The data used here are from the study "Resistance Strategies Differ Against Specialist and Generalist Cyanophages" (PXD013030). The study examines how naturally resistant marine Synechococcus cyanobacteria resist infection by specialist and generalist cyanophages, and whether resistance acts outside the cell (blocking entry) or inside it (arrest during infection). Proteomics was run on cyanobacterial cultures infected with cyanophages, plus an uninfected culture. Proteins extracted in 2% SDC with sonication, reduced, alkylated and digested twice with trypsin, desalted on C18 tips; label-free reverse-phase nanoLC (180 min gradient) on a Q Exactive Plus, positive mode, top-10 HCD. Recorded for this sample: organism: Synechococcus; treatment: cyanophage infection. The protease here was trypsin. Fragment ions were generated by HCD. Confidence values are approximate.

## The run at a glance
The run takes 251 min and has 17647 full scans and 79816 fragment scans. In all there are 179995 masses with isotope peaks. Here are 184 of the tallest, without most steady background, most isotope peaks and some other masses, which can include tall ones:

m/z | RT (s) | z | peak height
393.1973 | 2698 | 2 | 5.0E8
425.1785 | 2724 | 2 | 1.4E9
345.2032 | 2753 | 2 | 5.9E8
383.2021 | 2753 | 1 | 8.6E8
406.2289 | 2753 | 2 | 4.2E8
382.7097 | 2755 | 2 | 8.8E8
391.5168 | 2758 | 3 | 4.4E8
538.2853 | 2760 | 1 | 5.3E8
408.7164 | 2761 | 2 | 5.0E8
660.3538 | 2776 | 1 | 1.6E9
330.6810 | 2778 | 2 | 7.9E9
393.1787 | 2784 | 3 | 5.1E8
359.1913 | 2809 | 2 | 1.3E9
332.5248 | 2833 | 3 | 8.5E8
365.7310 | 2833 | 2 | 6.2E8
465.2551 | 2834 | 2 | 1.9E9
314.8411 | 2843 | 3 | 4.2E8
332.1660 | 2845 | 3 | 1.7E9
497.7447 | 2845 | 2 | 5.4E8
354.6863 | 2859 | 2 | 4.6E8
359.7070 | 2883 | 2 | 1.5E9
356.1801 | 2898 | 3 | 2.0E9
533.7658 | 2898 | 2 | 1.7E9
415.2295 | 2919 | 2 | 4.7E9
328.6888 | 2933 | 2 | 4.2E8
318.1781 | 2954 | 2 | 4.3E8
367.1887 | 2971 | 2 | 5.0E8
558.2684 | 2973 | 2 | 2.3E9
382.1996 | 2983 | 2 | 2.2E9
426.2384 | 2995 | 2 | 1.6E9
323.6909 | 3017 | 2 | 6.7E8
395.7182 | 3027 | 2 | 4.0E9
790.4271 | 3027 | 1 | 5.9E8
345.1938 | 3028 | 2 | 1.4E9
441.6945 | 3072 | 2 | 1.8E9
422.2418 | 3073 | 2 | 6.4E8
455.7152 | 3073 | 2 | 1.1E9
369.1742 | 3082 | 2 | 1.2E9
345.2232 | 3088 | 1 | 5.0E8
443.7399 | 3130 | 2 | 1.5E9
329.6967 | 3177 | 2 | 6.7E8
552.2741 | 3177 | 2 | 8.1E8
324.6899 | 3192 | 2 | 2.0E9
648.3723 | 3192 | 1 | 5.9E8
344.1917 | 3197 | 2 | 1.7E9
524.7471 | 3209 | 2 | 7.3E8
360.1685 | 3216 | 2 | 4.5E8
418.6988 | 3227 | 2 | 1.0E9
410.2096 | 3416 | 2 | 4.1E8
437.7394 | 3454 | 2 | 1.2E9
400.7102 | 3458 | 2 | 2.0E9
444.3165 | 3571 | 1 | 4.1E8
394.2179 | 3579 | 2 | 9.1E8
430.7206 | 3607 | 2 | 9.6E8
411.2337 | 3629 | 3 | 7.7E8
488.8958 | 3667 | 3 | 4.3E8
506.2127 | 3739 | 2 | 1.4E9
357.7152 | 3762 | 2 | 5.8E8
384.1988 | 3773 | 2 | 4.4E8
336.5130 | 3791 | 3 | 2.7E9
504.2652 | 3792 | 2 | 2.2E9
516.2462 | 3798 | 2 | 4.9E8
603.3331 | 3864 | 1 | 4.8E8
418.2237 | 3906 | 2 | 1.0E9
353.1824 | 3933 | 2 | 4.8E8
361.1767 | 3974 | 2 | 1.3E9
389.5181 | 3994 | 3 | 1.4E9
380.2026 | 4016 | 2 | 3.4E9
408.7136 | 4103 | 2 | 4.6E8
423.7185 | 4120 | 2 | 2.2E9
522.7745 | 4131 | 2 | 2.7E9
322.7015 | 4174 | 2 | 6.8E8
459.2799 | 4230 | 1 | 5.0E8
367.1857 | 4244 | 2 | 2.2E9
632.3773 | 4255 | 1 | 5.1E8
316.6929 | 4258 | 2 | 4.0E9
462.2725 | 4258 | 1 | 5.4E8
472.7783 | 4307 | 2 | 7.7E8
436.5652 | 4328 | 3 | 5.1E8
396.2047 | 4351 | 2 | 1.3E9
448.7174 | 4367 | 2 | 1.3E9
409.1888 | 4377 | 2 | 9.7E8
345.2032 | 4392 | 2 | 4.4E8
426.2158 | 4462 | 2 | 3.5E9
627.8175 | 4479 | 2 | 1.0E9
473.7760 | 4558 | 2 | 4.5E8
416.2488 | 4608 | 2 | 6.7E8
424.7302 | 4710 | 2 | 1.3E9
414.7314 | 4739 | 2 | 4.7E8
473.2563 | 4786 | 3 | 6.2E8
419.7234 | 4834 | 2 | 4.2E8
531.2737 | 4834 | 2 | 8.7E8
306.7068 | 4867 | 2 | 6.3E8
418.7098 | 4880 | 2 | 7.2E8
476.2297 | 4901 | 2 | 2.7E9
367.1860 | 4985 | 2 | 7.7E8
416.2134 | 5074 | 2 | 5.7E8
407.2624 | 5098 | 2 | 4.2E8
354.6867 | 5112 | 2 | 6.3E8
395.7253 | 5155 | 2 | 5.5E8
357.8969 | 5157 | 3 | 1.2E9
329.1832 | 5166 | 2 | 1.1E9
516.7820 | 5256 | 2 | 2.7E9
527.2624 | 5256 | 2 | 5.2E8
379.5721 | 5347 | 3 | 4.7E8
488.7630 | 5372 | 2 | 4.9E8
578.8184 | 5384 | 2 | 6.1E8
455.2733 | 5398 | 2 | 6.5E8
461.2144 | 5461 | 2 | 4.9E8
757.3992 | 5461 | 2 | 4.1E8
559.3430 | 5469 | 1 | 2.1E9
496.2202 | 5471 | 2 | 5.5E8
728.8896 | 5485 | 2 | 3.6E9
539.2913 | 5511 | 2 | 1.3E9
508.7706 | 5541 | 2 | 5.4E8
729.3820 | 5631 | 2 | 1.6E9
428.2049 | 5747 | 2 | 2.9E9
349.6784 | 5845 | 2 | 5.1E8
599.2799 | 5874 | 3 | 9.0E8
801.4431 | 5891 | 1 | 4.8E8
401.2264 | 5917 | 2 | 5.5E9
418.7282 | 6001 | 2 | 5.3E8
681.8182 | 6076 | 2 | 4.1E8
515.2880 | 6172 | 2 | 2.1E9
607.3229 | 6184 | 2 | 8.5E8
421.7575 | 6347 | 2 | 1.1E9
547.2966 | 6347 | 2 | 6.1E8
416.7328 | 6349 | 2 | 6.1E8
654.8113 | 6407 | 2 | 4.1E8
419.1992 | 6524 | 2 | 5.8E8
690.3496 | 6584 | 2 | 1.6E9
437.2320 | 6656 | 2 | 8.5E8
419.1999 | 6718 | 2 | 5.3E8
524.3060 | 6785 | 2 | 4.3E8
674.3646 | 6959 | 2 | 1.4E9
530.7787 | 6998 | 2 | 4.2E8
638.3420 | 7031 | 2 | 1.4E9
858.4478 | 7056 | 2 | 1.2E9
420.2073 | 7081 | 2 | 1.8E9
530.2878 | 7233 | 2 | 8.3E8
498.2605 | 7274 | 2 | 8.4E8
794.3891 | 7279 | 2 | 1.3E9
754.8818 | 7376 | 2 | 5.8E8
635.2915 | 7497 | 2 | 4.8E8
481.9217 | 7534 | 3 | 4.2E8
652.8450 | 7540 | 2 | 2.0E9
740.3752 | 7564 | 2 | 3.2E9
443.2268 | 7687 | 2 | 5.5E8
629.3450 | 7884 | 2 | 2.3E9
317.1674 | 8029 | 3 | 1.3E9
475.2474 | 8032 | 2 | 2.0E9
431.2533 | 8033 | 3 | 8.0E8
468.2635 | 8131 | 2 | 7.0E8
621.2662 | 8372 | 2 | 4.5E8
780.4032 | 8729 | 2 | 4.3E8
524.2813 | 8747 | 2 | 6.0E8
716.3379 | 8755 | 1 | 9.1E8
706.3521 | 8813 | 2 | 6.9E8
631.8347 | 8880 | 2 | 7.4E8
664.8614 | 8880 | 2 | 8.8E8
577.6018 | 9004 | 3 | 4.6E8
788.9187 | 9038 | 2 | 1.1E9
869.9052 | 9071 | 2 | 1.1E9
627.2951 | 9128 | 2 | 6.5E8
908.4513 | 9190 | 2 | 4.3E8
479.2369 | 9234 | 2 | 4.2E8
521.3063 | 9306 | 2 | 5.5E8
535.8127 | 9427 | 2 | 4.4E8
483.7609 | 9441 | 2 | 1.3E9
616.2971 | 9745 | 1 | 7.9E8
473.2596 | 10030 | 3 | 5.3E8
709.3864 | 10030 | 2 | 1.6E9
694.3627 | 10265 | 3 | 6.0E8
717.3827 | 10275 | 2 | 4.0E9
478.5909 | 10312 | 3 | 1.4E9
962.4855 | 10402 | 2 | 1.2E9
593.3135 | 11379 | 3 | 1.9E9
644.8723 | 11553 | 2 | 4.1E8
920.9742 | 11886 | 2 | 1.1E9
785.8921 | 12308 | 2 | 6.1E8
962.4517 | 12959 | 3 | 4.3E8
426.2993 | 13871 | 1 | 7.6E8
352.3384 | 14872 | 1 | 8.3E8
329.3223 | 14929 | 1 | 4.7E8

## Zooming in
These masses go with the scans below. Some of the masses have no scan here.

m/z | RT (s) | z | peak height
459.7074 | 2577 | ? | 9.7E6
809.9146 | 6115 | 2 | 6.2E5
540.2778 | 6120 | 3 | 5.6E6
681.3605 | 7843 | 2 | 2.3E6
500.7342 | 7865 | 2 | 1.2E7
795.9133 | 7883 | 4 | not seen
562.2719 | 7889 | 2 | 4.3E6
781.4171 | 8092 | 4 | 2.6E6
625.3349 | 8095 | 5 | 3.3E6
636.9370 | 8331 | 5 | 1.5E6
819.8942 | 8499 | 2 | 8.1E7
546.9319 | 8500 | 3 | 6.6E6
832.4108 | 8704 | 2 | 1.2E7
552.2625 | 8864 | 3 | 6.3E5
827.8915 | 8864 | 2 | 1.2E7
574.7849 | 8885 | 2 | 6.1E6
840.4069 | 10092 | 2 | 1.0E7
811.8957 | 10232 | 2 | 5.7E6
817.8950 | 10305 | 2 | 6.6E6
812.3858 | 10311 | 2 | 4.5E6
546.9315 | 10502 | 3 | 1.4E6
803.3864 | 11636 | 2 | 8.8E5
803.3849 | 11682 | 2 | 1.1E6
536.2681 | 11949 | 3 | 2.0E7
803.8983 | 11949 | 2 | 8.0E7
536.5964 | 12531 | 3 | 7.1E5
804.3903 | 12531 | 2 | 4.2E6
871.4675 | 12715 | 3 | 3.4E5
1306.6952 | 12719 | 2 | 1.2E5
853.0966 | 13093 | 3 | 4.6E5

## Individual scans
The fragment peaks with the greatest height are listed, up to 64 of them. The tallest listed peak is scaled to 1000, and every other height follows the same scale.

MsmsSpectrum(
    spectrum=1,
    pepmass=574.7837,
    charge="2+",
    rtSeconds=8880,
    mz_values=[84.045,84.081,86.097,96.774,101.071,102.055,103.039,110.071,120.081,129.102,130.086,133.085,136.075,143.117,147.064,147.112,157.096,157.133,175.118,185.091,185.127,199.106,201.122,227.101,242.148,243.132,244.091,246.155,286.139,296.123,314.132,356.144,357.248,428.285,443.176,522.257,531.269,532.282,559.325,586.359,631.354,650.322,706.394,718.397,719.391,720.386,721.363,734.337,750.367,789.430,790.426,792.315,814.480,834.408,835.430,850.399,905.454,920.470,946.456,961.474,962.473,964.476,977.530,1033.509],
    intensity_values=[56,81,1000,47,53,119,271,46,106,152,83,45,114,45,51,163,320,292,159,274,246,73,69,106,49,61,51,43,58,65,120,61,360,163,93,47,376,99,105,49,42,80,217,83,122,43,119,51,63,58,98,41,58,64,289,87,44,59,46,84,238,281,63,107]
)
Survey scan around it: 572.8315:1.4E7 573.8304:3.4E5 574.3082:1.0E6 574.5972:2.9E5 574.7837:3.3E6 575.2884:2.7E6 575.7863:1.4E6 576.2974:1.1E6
Best hit: SPEEFMAPLK [very strong, 99%]
Fragment assignments:
84.045  imm E-18
84.081  imm K-17
86.097  imm L/I
102.055  imm E
120.081  imm F
129.102  y1-18
130.086  y1-17
147.112  y1
157.096  a2
185.091  b2
199.106  internal PE-28
227.101  internal PE
286.139  a3
296.123  b3-18
314.132  b3
356.144  internal PEE
357.248  y3
428.285  y4
443.176  b4
522.257  y9-18^2
531.269  y9^2
559.325  y5
706.394  y6
792.315  b7
835.430  y7
964.476  y8

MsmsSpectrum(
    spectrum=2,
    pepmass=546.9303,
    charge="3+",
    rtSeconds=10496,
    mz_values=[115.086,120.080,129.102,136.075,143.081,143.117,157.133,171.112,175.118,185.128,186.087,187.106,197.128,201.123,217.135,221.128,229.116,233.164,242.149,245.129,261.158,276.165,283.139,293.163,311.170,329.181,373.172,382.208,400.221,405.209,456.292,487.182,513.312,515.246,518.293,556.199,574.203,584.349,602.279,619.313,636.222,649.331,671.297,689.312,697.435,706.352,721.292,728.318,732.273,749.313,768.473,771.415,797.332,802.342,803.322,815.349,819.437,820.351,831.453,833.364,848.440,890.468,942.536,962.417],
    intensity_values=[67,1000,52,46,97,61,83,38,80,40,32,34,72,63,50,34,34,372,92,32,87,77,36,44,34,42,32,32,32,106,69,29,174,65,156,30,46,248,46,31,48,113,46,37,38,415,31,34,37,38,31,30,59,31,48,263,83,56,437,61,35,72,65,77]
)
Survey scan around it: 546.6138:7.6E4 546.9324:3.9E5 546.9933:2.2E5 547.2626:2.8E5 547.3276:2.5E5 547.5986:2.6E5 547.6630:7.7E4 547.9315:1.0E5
Best hit: ANETM(diox)GIALGMIETR [strong, 85%]
Fragment assignments:
175.118  y1
186.087  b2
242.149  internal GIA
276.165  y2
405.209  y3
518.293  y4
636.222  b6
649.331  y5
706.352  y6
732.273  b7-17
749.313  b7
802.342  b8-18
803.322  b8-17
819.437  y7
820.351  b8
890.468  y8

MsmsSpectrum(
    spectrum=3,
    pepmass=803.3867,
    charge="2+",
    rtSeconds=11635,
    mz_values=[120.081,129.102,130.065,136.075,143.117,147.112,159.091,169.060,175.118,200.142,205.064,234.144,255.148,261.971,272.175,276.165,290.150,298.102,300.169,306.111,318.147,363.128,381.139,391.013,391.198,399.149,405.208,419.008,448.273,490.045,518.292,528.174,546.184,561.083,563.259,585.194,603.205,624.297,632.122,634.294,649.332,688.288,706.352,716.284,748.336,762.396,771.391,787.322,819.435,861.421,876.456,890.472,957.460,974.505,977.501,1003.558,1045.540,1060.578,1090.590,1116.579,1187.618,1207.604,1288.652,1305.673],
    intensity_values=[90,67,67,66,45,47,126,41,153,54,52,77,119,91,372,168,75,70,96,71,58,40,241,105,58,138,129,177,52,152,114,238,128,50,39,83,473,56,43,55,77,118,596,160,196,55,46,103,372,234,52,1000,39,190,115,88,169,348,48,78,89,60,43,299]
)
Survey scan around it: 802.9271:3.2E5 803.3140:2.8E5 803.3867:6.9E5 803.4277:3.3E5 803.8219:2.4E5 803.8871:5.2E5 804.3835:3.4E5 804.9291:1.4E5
Compared with scan 2, this peptide measures about 33.01 Da lighter. Shared peaks include scan 2's y1, y2, y3, y4, y5, y6, y7 and y8. Shifted by that mass: that scan's b6 to 603.205.
Best hit: AN(-nh3)ETM(ox)GIALGMIETR [moderate, 70%]
Fragment assignments:
169.060  b2
175.118  y1
205.064  internal M(ox)G
276.165  y2
298.102  b3
306.111  internal TM(ox)G
318.147  internal M(ox)GI
381.139  b4-18
399.149  b4
405.208  y3
518.292  y4
528.174  b5-18
546.184  b5
585.194  b6-18
603.205  b6
649.332  y5
706.352  y6
716.284  b7
787.322  b8
819.435  y7
890.472  y8
1003.558  y9
1060.578  y10
1207.604  y11

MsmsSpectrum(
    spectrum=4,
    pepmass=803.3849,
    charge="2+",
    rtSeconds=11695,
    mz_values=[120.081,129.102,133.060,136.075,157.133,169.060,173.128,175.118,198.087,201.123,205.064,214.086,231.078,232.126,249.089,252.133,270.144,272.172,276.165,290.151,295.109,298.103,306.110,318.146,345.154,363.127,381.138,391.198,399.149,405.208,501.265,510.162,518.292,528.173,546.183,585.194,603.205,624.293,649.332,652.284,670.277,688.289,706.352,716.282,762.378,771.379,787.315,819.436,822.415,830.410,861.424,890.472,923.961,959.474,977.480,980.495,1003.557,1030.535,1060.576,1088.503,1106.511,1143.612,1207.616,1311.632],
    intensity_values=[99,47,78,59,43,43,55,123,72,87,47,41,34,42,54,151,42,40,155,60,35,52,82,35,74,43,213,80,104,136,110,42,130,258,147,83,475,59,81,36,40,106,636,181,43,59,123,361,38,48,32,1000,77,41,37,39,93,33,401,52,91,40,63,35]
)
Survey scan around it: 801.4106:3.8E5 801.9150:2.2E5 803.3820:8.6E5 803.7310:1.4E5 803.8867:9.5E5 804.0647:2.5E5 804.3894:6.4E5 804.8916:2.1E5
Against scan 2, this peptide measures about 33.01 Da lighter. The peaks in common include scan 2's y1, y2, y3, y4, y5, y6, y7 and y8. Shifted by that mass: that scan's b6 to 603.205, b7 to 716.282.
Best hit: AN(-nh3)ETM(ox)GIALGMIETR [moderate, 70%]
Fragment assignments:
169.060  b2
175.118  y1
205.064  internal M(ox)G
231.078  internal TM(ox)-18
249.089  internal TM(ox)
276.165  y2
298.103  b3
306.110  internal TM(ox)G
318.146  internal M(ox)GI
381.138  b4-18
399.149  b4
405.208  y3
501.265  y4-17
518.292  y4
528.173  b5-18
546.183  b5
585.194  b6-18
603.205  b6
649.332  y5
688.289  a7
706.352  y6
716.282  b7
771.379  parent-64^2
819.436  y7
890.472  y8
1003.557  y9
1060.576  y10
1143.612  y11-64
1207.616  y11

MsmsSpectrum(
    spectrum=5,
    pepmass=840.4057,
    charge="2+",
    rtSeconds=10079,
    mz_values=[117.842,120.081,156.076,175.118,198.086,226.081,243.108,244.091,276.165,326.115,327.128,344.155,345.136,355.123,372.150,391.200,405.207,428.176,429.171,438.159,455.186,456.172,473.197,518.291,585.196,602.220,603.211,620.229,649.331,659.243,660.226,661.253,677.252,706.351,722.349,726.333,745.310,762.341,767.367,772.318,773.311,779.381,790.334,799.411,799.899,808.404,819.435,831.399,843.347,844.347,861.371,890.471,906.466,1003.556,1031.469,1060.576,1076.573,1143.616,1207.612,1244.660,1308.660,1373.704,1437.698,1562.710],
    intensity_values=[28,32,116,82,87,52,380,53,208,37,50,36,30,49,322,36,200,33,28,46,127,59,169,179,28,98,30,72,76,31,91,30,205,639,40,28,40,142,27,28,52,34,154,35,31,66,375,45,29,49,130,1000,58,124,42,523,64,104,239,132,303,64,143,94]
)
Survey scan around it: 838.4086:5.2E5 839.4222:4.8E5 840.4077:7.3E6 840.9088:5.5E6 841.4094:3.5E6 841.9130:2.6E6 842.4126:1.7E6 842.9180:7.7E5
Best hit: (cam)-ANETM(ox)GIALGMIETR [very weak, 35%]
Fragment assignments:
175.118  y1
226.081  b2-17
243.108  b2
244.091  internal NE
276.165  y2
327.128  internal NET-18
344.155  a3
345.136  internal NET
355.123  b3-17
372.150  b3
405.207  y3
455.186  b4-18
456.172  b4-17
473.197  b4
518.291  y4
602.220  b5-18
620.229  b5
649.331  y5
659.243  b6-18
660.226  b6-17
677.252  b6
706.351  y6
726.333  b7-64
762.341  a7
767.367  y14-18^2
772.318  b7-18
773.311  b7-17
790.334  b7
808.404  parent-64^2
819.435  y7
831.399  parent-18^2
844.347  b8-17
861.371  b8
890.471  y8
1003.556  y9
1031.469  b10
1060.576  y10
1143.616  y11-64
1207.612  y11
1244.660  y12-64
1308.660  y12
1373.704  y13-64
1437.698  y13

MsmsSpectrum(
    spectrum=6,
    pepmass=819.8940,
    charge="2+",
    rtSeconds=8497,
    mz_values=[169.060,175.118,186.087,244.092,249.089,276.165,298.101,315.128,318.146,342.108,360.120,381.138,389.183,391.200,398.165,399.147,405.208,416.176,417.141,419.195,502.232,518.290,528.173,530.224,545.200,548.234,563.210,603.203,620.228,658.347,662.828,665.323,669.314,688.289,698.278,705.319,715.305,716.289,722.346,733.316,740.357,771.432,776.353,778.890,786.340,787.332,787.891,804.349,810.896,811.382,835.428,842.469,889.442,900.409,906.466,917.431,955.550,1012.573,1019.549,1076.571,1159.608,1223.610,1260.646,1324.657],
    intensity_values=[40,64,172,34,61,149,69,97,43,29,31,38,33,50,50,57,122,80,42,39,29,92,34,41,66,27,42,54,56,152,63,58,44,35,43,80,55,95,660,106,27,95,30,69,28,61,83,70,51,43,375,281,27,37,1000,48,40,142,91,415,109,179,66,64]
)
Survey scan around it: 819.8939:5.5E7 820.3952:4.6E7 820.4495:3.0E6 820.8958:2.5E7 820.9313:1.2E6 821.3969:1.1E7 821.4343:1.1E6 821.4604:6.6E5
The same neutral mass as scan 2, at another charge, but 33 min earlier. A modification may sit on another residue here, which would move the fragments between the two sites. Recurring here: that scan's b2, y1, y2, y3 and y4.
Best hit: ANETM(ox)GIALGM(ox)IETR [very strong, 99%]
Fragment assignments:
169.060  b2-17
175.118  y1
186.087  b2
244.092  internal NE
249.089  internal TM(ox)
276.165  y2
298.101  b3-17
315.128  b3
318.146  internal M(ox)GI
389.183  internal M(ox)GIA
398.165  b4-18
399.147  b4-17
405.208  y3
416.176  b4
419.195  internal TM(ox)GI
518.290  y4
545.200  b5-18
563.210  b5
603.203  b6-17
620.228  b6
658.347  y6-64
662.828  y12^2
665.323  y5
669.314  b7-64
705.319  y6-17
715.305  b7-18
716.289  b7-17
722.346  y6
733.316  b7
740.357  b8-64
771.432  y7-64
776.353  a8
786.340  b8-18
787.332  b8-17
787.891  parent-64^2
804.349  b8
811.382  parent-17^2
835.428  y7
842.469  y8-64
889.442  y8-17
900.409  b9-17
906.466  y8
917.431  b9
955.550  y9-64
1012.573  y10-64
1019.549  y9
1076.571  y10
1159.608  y11-64
1223.610  y11
1260.646  y12-64
1324.657  y12

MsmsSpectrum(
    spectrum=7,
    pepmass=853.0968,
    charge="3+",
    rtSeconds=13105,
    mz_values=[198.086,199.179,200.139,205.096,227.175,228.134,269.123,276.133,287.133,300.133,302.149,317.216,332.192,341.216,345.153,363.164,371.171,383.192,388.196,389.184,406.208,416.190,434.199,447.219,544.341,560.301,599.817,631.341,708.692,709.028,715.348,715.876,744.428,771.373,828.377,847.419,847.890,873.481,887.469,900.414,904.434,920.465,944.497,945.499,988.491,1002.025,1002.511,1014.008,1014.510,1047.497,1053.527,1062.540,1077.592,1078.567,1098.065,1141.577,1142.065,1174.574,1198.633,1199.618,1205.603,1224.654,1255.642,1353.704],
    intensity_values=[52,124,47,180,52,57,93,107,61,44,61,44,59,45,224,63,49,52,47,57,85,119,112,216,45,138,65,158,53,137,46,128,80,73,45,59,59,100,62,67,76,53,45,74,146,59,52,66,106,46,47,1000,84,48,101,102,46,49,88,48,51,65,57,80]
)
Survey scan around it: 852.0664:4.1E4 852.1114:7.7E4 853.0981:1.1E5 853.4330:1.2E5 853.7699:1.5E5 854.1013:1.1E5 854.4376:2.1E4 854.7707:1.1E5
Best hit: not identified

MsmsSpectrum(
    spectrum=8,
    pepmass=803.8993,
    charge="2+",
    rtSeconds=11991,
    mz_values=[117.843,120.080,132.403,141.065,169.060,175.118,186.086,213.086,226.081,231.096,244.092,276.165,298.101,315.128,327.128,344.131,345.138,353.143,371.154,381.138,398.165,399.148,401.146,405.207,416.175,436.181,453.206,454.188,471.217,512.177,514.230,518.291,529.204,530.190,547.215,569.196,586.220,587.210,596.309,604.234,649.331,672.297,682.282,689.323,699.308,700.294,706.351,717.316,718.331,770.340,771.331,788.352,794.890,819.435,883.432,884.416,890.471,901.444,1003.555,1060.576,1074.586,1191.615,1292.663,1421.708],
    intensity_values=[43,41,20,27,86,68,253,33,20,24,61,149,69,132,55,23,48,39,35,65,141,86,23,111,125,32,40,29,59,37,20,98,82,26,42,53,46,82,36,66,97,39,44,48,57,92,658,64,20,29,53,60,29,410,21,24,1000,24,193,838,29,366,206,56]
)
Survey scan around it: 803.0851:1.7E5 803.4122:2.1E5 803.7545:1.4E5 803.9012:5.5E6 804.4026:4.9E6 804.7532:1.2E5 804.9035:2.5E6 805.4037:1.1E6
Relative to scan 2, this peptide measures about 31.99 Da lighter. The peaks in common include that scan's y1, y2, y3, y4, y5, y6, y7 and y8. Shifted by that mass: that scan's b6 to 604.234, b7 to 717.316, b8 to 788.352.
Best hit: ANETMGIALGMIETR [very strong, 99%]
Fragment assignments:
169.060  b2-17
175.118  y1
186.086  b2
213.086  internal ET-18
226.081  internal NE-18
231.096  internal ET
244.092  internal NE
276.165  y2
298.101  b3-17
315.128  b3
327.128  internal NET-18
345.138  internal NET
398.165  b4-18
399.148  b4-17
405.207  y3
416.175  b4
518.291  y4
529.204  b5-18
530.190  b5-17
547.215  b5
586.220  b6-18
587.210  b6-17
596.309  y11^2
604.234  b6
649.331  y5
689.323  y6-17
699.308  b7-18
700.294  b7-17
706.351  y6
717.316  b7
770.340  b8-18
771.331  b8-17
788.352  b8
794.890  parent-18^2
819.435  y7
883.432  b9-18
884.416  b9-17
890.471  y8
901.444  b9
1003.555  y9
1060.576  y10
1191.615  y11
1292.663  y12
1421.708  y13

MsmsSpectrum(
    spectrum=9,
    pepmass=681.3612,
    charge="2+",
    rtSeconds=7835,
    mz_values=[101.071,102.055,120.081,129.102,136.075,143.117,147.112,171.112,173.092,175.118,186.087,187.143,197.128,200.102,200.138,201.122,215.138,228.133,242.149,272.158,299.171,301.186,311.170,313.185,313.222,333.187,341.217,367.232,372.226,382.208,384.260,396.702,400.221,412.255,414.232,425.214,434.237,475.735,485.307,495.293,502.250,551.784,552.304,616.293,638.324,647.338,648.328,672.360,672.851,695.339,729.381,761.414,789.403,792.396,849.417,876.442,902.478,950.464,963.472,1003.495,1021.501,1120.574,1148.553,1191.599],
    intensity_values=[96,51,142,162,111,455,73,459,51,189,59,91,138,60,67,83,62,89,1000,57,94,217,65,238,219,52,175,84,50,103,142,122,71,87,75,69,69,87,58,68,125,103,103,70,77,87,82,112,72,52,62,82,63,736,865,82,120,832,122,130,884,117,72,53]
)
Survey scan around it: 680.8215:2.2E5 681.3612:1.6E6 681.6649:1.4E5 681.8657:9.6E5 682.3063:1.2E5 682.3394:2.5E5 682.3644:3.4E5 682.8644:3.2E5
Best hit: GLAVATGPGGFTGTR [very strong, 99%]
Fragment assignments:
120.081  imm F
143.117  a2
171.112  b2
173.092  internal AT
175.118  y1
242.149  b3
272.158  internal VAT
313.222  a4
333.187  y3
341.217  b4
384.260  a5
396.702  y8^2
412.255  b5
425.214  y9^2
434.237  y4
475.735  y10^2
495.293  b6-18
502.250  y11-18^2
551.784  y12-18^2
638.324  y6
672.360  parent-18^2
672.851  parent-17^2
695.339  y7
792.396  y8
849.417  y9
950.464  y10
1003.495  y11-18
1021.501  y11
1120.574  y12
1191.599  y13

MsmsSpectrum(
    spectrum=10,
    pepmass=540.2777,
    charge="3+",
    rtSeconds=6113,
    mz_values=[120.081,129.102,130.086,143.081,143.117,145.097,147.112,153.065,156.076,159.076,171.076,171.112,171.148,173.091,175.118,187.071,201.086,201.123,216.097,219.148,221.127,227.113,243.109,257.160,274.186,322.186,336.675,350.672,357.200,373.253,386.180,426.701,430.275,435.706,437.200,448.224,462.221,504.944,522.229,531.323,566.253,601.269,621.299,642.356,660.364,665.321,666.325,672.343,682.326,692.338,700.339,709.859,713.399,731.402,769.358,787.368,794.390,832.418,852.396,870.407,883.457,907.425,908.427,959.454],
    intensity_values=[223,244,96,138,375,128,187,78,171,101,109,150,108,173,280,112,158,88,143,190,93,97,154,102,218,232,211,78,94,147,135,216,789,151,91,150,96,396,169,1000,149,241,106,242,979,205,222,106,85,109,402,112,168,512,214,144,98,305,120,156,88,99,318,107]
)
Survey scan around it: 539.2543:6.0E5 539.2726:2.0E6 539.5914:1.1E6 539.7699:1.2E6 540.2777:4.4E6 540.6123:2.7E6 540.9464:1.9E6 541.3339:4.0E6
Best hit: TFHTGGVSTAETGVVR [very strong, 99%]
Fragment assignments:
120.081  imm F
145.097  internal TA-28
159.076  internal TG
173.091  internal TA
175.118  y1
201.086  internal AE
216.097  internal TGG
221.127  a2
257.160  y2-17
274.186  y2
350.672  b7^2
357.200  y7-18^2
373.253  y3
386.180  b3
430.275  y4
435.706  b9-18^2
531.323  y5
601.269  b6
642.356  y6-18
660.364  y6
672.343  a7
682.326  b7-18
700.339  b7
731.402  y7
769.358  b8-18
787.368  b8
870.407  b9-18
959.454  b10

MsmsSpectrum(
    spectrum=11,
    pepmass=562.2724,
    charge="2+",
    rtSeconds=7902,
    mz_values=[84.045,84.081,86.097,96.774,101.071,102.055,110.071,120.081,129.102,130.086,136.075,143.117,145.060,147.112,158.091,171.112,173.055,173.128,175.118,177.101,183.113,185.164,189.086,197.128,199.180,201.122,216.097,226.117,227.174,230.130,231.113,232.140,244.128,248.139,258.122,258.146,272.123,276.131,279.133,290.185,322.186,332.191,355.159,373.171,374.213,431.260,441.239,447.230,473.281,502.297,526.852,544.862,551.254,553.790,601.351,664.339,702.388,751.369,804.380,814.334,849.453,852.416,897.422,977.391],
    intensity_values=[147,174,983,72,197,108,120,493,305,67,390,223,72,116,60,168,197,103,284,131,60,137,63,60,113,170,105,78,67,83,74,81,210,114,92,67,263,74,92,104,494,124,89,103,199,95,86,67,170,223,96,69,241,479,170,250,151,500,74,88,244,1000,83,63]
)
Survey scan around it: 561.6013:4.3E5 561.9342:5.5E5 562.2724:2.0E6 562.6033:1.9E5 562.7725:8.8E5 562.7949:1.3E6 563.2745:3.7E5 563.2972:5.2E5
Best hit: DGVTSINDFR [very strong, 99%]
Fragment assignments:
86.097  imm L/I
120.081  imm F
145.060  a2
158.091  y1-17
173.055  b2
173.128  internal VT-28
175.118  y1
183.113  internal VT-18
189.086  internal TS
201.122  internal VT
244.128  a3
258.146  internal GVT
272.123  b3
322.186  y2
355.159  b4-18
373.171  b4
551.254  y4
664.339  y5
751.369  y6
852.416  y7
Probable second peptide in the scan: QFFTQVAAGR [z=2] - y2 232.140, b2 276.131, y4 374.213, y5 473.281, y7 702.388, y8 849.453

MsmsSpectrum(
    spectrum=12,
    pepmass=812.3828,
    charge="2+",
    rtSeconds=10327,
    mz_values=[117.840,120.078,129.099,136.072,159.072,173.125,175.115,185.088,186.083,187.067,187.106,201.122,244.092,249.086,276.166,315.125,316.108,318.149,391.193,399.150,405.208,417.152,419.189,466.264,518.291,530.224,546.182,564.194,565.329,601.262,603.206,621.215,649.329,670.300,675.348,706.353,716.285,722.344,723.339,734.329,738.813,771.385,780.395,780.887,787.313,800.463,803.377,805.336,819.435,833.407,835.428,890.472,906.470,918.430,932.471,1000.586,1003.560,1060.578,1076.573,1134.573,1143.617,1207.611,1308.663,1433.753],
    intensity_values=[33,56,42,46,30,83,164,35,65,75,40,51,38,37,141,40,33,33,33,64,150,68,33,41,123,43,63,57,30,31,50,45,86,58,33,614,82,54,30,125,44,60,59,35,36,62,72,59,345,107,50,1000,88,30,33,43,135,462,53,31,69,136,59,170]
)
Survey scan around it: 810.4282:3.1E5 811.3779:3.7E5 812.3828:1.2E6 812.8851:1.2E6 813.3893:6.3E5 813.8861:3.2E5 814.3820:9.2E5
Against scan 6, this peptide measures about 15.02 Da lighter. The peaks in common include scan 6's y2, y3 and y4.
Best hit: AN(deam)ETM(ox)GIALGMIETR [very strong, 98%]
Fragment assignments:
276.166  y2
316.108  b3
318.149  internal M(ox)GI
399.150  b4-18
405.208  y3
518.291  y4
546.182  b5-18
564.194  b5
603.206  b6-18
621.215  b6
649.329  y5
670.300  b7-64
706.353  y6
716.285  b7-18
803.377  parent-18^2
805.336  b8
819.435  y7
890.472  y8
1003.560  y9
1060.578  y10
1143.617  y11-64
1207.611  y11
1308.663  y12

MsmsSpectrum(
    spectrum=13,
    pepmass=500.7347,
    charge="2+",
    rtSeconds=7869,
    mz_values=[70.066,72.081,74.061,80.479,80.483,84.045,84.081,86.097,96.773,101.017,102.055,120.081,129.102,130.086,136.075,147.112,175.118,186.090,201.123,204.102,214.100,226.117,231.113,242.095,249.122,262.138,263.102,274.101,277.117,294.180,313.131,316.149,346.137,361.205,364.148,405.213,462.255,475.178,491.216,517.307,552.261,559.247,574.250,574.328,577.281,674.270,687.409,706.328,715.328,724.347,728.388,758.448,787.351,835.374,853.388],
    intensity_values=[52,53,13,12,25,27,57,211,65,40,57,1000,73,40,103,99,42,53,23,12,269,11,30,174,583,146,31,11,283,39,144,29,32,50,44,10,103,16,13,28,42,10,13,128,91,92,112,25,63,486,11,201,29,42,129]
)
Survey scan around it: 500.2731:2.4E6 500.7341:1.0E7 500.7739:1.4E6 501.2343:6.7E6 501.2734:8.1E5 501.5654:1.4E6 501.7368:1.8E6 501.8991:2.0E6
Best hit: FEFDTVDK [very strong, 99%]
Fragment assignments:
72.081  imm V
74.061  imm T
84.045  imm E-18
84.081  imm K-17
102.055  imm E
120.081  imm F
129.102  y1-18
130.086  y1-17
147.112  y1
201.123  internal TV
249.122  a2
262.138  y2
263.102  internal FD
277.117  b2
316.149  internal DTV
346.137  internal FDT-18
361.205  y3
364.148  internal FDT
462.255  y4
577.281  y5
724.347  y6
835.374  y7-18
853.388  y7

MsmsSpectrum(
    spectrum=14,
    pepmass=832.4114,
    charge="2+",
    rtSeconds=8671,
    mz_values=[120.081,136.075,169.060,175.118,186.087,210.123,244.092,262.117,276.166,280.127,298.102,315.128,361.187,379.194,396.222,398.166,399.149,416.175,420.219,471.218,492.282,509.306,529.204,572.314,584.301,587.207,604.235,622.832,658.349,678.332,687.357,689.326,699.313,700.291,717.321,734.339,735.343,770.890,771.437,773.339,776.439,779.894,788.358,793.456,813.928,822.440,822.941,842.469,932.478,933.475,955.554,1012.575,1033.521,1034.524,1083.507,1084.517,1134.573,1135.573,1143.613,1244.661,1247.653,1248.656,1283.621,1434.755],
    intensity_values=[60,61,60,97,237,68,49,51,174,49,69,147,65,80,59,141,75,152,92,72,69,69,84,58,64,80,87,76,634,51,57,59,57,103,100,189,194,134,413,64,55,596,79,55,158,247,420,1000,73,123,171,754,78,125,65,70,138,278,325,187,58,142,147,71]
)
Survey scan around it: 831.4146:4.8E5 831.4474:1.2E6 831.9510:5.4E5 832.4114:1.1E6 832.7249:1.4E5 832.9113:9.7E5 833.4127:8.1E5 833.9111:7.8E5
Best hit: ANETMGIALGM(cam)IETR [weak, 40%] / ANETMGIALGMIE(cam)TR [very weak, 30%]
The fragments leave the site open.
Fragment assignments, assuming the first:
169.060  b2-17
175.118  y1
186.087  b2
276.166  y2
298.102  b3-17
315.128  b3
398.166  b4-18
399.149  b4-17
416.175  b4
529.204  b5-18
587.207  b6-17
604.235  b6
689.326  y5-17
699.313  b7-18
700.291  b7-17
717.321  b7
788.358  b8

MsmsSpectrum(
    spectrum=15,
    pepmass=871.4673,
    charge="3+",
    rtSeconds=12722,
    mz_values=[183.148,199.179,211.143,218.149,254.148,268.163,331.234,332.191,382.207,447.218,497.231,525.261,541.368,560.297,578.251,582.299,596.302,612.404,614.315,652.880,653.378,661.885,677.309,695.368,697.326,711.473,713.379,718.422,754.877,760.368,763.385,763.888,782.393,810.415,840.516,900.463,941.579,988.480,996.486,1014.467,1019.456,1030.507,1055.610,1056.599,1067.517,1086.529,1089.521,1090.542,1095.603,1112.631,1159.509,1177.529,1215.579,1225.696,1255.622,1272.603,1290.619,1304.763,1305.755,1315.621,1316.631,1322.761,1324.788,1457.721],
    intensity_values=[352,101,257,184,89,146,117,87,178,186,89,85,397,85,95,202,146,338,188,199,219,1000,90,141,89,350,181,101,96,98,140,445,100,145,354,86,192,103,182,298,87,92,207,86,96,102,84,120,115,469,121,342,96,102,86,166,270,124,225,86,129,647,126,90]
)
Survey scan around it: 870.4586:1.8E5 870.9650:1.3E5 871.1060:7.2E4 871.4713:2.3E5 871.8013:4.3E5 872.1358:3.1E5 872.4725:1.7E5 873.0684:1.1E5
Best hit: ASLGGEVVGEDYLPLGNTEVAPIIAK [very strong, 99%]
Fragment assignments:
183.148  internal LP-28
211.143  internal LP
218.149  y2
254.148  b3-18
268.163  internal PLG
331.234  y3
382.207  internal PLGN
497.231  b6-18
541.368  y5
596.302  b7-18
612.404  y6
614.315  b7
652.880  y13-18^2
653.378  y13-17^2
661.885  y13^2
695.368  b8-18
711.473  y7
713.379  b8
718.422  y14^2
840.516  y8
1014.467  b11
1055.610  y10
1095.603  y11-17
1112.631  y11
1159.509  b12-18
1177.529  b12
1225.696  y12
1272.603  b13-18
1290.619  b13
1304.763  y13-18
1322.761  y13

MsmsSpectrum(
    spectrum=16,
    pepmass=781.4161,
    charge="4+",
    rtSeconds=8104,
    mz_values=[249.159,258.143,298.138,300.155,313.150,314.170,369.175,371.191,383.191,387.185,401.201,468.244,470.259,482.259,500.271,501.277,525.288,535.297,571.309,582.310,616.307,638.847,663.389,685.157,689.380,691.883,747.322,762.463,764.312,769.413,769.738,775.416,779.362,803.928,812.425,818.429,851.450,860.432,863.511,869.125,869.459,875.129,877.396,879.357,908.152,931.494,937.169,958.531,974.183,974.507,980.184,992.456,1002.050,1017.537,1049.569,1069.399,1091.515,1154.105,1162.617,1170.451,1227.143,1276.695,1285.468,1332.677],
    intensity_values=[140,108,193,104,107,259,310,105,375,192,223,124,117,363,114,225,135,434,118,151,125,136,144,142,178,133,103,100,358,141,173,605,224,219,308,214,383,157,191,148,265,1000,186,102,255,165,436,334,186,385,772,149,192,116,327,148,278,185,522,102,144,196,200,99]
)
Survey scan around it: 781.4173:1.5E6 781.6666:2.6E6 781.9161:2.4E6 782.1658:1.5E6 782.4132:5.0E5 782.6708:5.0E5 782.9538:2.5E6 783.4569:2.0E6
Best hit: AIESVAVEPSHSPVITQTINGETVKPGPHK [very strong, 99%]
Fragment assignments:
258.143  internal SVA
300.155  internal AVE
314.170  b3
383.191  b4-18
387.185  internal ESVA
401.201  b4
482.259  b5-18
500.271  b5
525.288  y10^2
535.297  y5
571.309  b6
582.310  y11^2
638.847  y12^2
663.389  y6
689.380  y13^2
762.463  y7
775.416  y22^3
803.928  y15^2
818.429  y23^3
851.450  y24^3
863.511  y8
875.129  y25^3
908.152  y26^3
937.169  y27^3
958.531  y18^2
980.184  y28^3
1002.050  y19^2
1049.569  y10
1154.105  y22-17^2
1162.617  y22^2
1227.143  y23^2
1276.695  y12

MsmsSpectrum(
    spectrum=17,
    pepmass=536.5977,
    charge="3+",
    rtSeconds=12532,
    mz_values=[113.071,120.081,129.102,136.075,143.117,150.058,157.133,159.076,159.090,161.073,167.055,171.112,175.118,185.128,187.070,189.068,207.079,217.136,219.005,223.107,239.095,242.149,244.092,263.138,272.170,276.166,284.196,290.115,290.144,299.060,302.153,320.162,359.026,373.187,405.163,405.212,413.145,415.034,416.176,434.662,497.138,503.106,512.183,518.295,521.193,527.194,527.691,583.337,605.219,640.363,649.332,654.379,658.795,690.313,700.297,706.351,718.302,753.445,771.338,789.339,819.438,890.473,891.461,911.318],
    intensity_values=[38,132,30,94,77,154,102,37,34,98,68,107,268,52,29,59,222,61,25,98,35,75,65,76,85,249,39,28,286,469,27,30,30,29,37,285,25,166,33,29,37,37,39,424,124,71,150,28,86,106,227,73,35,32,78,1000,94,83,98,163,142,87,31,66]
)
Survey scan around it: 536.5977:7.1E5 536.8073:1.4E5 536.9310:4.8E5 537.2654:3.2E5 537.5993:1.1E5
Against scan 8, the neutral mass is about 0.99 Da heavier. The peaks in common include scan 8's y1, y2, y3, y4, y5, y6, y7 and y8. Shifted by that mass: scan 8's b2 to 187.070, b6 to 605.219, b7 to 718.302, b8 to 789.339.
Best hit: AN(deam)ETMGIALGMIETR [strong, 95%]
Fragment assignments:
143.117  internal GI-28
157.133  internal IA-28
159.076  a2
161.073  internal MG-28
171.112  internal GI
175.118  y1
185.128  internal IA
187.070  b2
189.068  internal MG
242.149  internal GIA
276.166  y2
290.115  internal TMG
302.153  internal MGI
373.187  internal MGIA
405.212  y3
518.295  y4
605.219  b6
649.332  y5
690.313  a7
700.297  b7-18
706.351  y6
718.302  b7
771.338  b8-18
789.339  b8
819.438  y7
890.473  y8

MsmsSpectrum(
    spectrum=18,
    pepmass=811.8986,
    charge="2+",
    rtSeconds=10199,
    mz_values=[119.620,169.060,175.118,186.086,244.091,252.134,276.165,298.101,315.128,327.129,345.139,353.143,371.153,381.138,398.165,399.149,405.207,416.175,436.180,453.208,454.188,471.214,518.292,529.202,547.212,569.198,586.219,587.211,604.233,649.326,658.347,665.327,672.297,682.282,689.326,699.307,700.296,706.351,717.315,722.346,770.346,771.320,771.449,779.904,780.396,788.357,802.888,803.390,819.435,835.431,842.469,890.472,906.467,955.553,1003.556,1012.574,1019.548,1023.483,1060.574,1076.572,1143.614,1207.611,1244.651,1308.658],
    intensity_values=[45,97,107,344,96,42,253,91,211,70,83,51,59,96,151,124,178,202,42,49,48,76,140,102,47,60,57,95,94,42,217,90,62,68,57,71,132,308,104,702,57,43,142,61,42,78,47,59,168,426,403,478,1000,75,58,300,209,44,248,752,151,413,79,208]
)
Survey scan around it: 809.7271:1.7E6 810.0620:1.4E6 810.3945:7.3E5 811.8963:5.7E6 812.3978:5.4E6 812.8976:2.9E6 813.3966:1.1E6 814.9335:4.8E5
Relative to scan 6, this peptide measures about 15.99 Da lighter. The peaks in common include scan 6's y3, y4, y5, y6, y7, y8, y9 and y10. Shifted by that mass: that scan's b5 to 547.212, b6 to 604.233, b7 to 717.315, b8 to 788.357, y11 to 1207.611.
Best hit: ANETMGIALGM(ox)IETR [very strong, 99%]
Fragment assignments:
169.060  b2-17
175.118  y1
186.086  b2
244.091  internal NE
276.165  y2
298.101  b3-17
315.128  b3
327.129  internal NET-18
345.139  internal NET
398.165  b4-18
399.149  b4-17
405.207  y3
416.175  b4
518.292  y4
529.202  b5-18
547.212  b5
587.211  b6-17
604.233  b6
658.347  y6-64
665.327  y5
689.326  a7
699.307  b7-18
700.296  b7-17
717.315  b7
722.346  y6
770.346  b8-18
788.357  b8
802.888  parent-18^2
803.390  parent-18^2 iso1
835.431  y7
842.469  y8-64
906.467  y8
955.553  y9-64
1012.574  y10-64
1019.548  y9
1076.572  y10
1143.614  y11-64
1207.611  y11
1308.658  y12

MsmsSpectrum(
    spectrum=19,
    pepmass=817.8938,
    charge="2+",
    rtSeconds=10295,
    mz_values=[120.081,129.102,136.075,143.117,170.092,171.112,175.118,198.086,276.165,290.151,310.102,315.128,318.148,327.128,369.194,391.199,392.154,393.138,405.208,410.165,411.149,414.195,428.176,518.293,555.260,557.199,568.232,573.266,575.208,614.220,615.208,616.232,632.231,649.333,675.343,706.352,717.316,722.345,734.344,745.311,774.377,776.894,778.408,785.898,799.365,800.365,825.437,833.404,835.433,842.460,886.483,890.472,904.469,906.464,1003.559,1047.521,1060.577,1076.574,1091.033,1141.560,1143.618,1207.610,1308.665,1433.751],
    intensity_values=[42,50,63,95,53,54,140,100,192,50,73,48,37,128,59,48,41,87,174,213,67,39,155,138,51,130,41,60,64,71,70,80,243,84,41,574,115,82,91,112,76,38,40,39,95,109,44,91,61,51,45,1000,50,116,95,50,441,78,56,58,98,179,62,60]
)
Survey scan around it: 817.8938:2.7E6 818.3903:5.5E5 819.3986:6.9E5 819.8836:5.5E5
Against scan 8, this peptide measures about 27.99 Da heavier. The peaks in common include scan 8's y2, y3, y4, y5, y6, y8, y9 and y10. Moved by the same mass: that scan's b5 to 575.208, b6 to 632.231, b7 to 745.311.
Best hit: ANET(fo)MGIALGMIETR [moderate, 65%] / (fo)-ANETMGIALGMIETR [very weak, 10%]
The fragments leave the site open.
Fragment assignments, assuming the first:
143.117  internal GI-28
171.112  internal GI
175.118  y1
276.165  y2
315.128  b3
405.208  y3
518.293  y4
557.199  b5-18
575.208  b5
614.220  b6-18
615.208  b6-17
632.231  b6
649.333  y5
706.352  y6
717.316  a7
745.311  b7
890.472  y8
1003.559  y9
1060.577  y10

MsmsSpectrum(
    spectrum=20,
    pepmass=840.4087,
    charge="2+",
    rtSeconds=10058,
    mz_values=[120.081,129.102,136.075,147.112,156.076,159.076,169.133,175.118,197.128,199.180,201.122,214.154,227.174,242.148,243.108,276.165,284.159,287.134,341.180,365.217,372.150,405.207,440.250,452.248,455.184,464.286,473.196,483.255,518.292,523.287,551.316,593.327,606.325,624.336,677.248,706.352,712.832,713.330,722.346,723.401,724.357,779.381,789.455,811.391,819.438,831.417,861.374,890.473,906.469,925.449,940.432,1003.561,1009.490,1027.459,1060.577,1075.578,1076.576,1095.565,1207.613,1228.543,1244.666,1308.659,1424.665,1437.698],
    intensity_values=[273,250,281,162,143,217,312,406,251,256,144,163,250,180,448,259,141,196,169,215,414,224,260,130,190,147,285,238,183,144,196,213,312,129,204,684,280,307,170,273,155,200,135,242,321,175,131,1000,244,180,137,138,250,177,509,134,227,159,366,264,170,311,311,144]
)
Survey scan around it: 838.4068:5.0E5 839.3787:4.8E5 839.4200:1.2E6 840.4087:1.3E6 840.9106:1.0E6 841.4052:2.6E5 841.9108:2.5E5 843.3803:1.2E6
Against scan 6, this peptide measures about 41.03 Da heavier. Shared peaks include scan 6's y1, y2, y3 and y4. Shifted by that mass: that scan's y5 to 706.352 (y6 here), y9 to 1060.577 (y10 here).
Best hit: (cam)-ANETM(ox)GIALGMIETR [moderate, 75%]
Fragment assignments:
175.118  y1
242.148  internal GIA
243.108  b2
276.165  y2
372.150  b3
405.207  y3
455.184  b4-18
473.196  b4
518.292  y4
677.248  b6
706.352  y6
819.438  y7
861.374  b8
890.473  y8
1003.561  y9
1060.577  y10
1207.613  y11
1244.666  y12-64
1308.659  y12
1437.698  y13

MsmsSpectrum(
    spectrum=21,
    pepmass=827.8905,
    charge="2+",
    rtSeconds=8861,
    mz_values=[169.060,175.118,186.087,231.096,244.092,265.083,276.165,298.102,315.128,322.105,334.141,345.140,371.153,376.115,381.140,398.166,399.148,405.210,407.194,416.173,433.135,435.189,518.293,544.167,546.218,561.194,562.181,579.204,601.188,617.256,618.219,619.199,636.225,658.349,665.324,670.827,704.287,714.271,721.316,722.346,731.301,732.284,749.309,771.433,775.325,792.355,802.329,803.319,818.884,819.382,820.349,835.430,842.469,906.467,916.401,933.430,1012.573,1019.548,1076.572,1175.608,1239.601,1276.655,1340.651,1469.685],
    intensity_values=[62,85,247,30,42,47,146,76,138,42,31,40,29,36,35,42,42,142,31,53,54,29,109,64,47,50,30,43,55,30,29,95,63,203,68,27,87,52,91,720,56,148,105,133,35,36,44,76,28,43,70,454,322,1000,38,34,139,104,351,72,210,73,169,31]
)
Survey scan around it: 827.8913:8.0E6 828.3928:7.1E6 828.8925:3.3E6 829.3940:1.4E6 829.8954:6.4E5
Relative to scan 6, this peptide measures about 15.99 Da heavier. The peaks in common include scan 6's y3, y4, y5, y6, y7, y8, y9 and y10. Shifted by that mass: that scan's b5 to 579.204, b6 to 636.225, b7 to 749.309, b8 to 820.349, b9 to 933.430.
Best hit: ANETM(diox)GIALGM(ox)IETR [strong, 90%]
Fragment assignments:
169.060  b2-17
175.118  y1
186.087  b2
231.096  internal ET
244.092  internal NE
265.083  internal TM(diox)
276.165  y2
298.102  b3-17
315.128  b3
322.105  internal TM(diox)G
334.141  internal M(diox)GI
345.140  internal NET
398.166  b4-18
399.148  b4-17
405.210  y3
416.173  b4
435.189  internal TM(diox)GI
518.293  y4
561.194  b5-18
562.181  b5-17
579.204  b5
618.219  b6-18
619.199  b6-17
636.225  b6
658.349  y6-64
665.324  y5
670.827  y12^2
721.316  a7
722.346  y6
731.301  b7-18
732.284  b7-17
749.309  b7
771.433  y7-64
792.355  a8
802.329  b8-18
803.319  b8-17
818.884  parent-18^2
819.382  parent-17^2
820.349  b8
835.430  y7
842.469  y8-64
906.467  y8
916.401  b9-17
933.430  b9
1012.573  y10-64
1019.548  y9
1076.572  y10
1175.608  y11-64
1239.601  y11
1276.655  y12-64
1340.651  y12
1469.685  y13

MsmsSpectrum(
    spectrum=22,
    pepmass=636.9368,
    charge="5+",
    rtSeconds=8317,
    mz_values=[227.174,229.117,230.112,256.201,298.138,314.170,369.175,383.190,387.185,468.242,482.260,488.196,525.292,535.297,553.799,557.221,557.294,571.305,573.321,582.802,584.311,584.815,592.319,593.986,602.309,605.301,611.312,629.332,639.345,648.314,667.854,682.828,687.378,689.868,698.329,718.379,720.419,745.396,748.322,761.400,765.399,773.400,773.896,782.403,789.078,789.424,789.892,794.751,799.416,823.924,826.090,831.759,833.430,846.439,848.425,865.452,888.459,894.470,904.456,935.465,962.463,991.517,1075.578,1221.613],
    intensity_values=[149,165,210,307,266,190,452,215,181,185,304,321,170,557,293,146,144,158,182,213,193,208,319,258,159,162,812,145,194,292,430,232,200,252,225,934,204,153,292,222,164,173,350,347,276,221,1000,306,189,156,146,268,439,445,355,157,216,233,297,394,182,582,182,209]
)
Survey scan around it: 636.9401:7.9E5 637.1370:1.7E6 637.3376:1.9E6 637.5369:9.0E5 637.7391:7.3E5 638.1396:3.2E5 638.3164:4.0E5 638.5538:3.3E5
Best hit: AIESVAVEPSHSPVITQTINGETVK(cm)PGPHK [very weak, 35%]
Fragment assignments:
314.170  b3
383.190  b4-18
387.185  internal ESVA
482.260  b5-18
535.297  y5
571.305  b6
602.309  y11-18^2
605.301  internal PSHSPV
611.312  y11^2
667.854  y12^2
718.379  y13^2
773.400  y14-18^2
773.896  y14-17^2
782.403  y14^2
794.751  y22^3
799.416  b8
823.924  y15-18^2
894.470  y25^3
1221.613  y11

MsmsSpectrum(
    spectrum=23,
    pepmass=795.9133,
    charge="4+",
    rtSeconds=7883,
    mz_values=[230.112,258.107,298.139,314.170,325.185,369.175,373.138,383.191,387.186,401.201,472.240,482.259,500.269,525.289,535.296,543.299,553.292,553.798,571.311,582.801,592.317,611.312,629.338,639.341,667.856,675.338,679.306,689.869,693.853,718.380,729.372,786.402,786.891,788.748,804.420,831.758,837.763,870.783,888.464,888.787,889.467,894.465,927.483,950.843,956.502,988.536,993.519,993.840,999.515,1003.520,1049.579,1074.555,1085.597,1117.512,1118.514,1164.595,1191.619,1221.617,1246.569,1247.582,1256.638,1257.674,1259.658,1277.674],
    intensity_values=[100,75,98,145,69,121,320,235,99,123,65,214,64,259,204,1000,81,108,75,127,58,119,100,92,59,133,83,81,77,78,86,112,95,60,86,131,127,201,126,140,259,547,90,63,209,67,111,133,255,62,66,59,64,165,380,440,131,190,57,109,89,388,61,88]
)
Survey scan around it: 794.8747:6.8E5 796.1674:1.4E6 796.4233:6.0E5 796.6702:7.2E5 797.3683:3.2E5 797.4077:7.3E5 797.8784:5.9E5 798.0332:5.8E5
Best hit: no reliable match

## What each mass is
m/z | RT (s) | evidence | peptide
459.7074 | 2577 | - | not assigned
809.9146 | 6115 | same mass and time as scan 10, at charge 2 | TFHTGGVSTAETGVVR
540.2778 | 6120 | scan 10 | TFHTGGVSTAETGVVR
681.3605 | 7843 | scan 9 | GLAVATGPGGFTGTR
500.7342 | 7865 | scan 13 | FEFDTVDK
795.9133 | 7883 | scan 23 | not assigned
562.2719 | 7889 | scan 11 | DGVTSINDFR
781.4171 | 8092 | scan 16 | AIESVAVEPSHSPVITQTINGETVKPGPHK
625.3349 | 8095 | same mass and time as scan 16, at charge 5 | AIESVAVEPSHSPVITQTINGETVKPGPHK
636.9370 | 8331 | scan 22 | AIESVAVEPSHSPVITQTINGETVK(cm)PGPHK (only a guess)
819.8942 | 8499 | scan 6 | ANETM(ox)GIALGM(ox)IETR
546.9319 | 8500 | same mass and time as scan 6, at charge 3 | ANETM(ox)GIALGM(ox)IETR
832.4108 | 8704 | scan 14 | ANETMGIALGM(cam)IETR (only a guess)
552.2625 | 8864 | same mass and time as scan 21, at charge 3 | ANETM(diox)GIALGM(ox)IETR
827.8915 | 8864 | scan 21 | ANETM(diox)GIALGM(ox)IETR
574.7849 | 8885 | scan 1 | SPEEFMAPLK
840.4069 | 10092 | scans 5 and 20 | (cam)-ANETM(ox)GIALGMIETR (uncertain)
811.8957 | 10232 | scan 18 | ANETMGIALGM(ox)IETR
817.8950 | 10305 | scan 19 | ANET(fo)MGIALGMIETR (uncertain)
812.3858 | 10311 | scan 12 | AN(deam)ETM(ox)GIALGMIETR
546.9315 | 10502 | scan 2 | ANETM(diox)GIALGMIETR
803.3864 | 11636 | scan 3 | AN(-nh3)ETM(ox)GIALGMIETR (uncertain)
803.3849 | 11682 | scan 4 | AN(-nh3)ETM(ox)GIALGMIETR (uncertain)
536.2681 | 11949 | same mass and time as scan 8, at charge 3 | ANETMGIALGMIETR
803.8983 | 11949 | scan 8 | ANETMGIALGMIETR
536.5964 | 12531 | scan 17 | AN(deam)ETMGIALGMIETR
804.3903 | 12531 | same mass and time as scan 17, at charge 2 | AN(deam)ETMGIALGMIETR
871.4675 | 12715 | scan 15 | ASLGGEVVGEDYLPLGNTEVAPIIAK
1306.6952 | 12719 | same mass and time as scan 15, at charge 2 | ASLGGEVVGEDYLPLGNTEVAPIIAK
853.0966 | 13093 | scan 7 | not assigned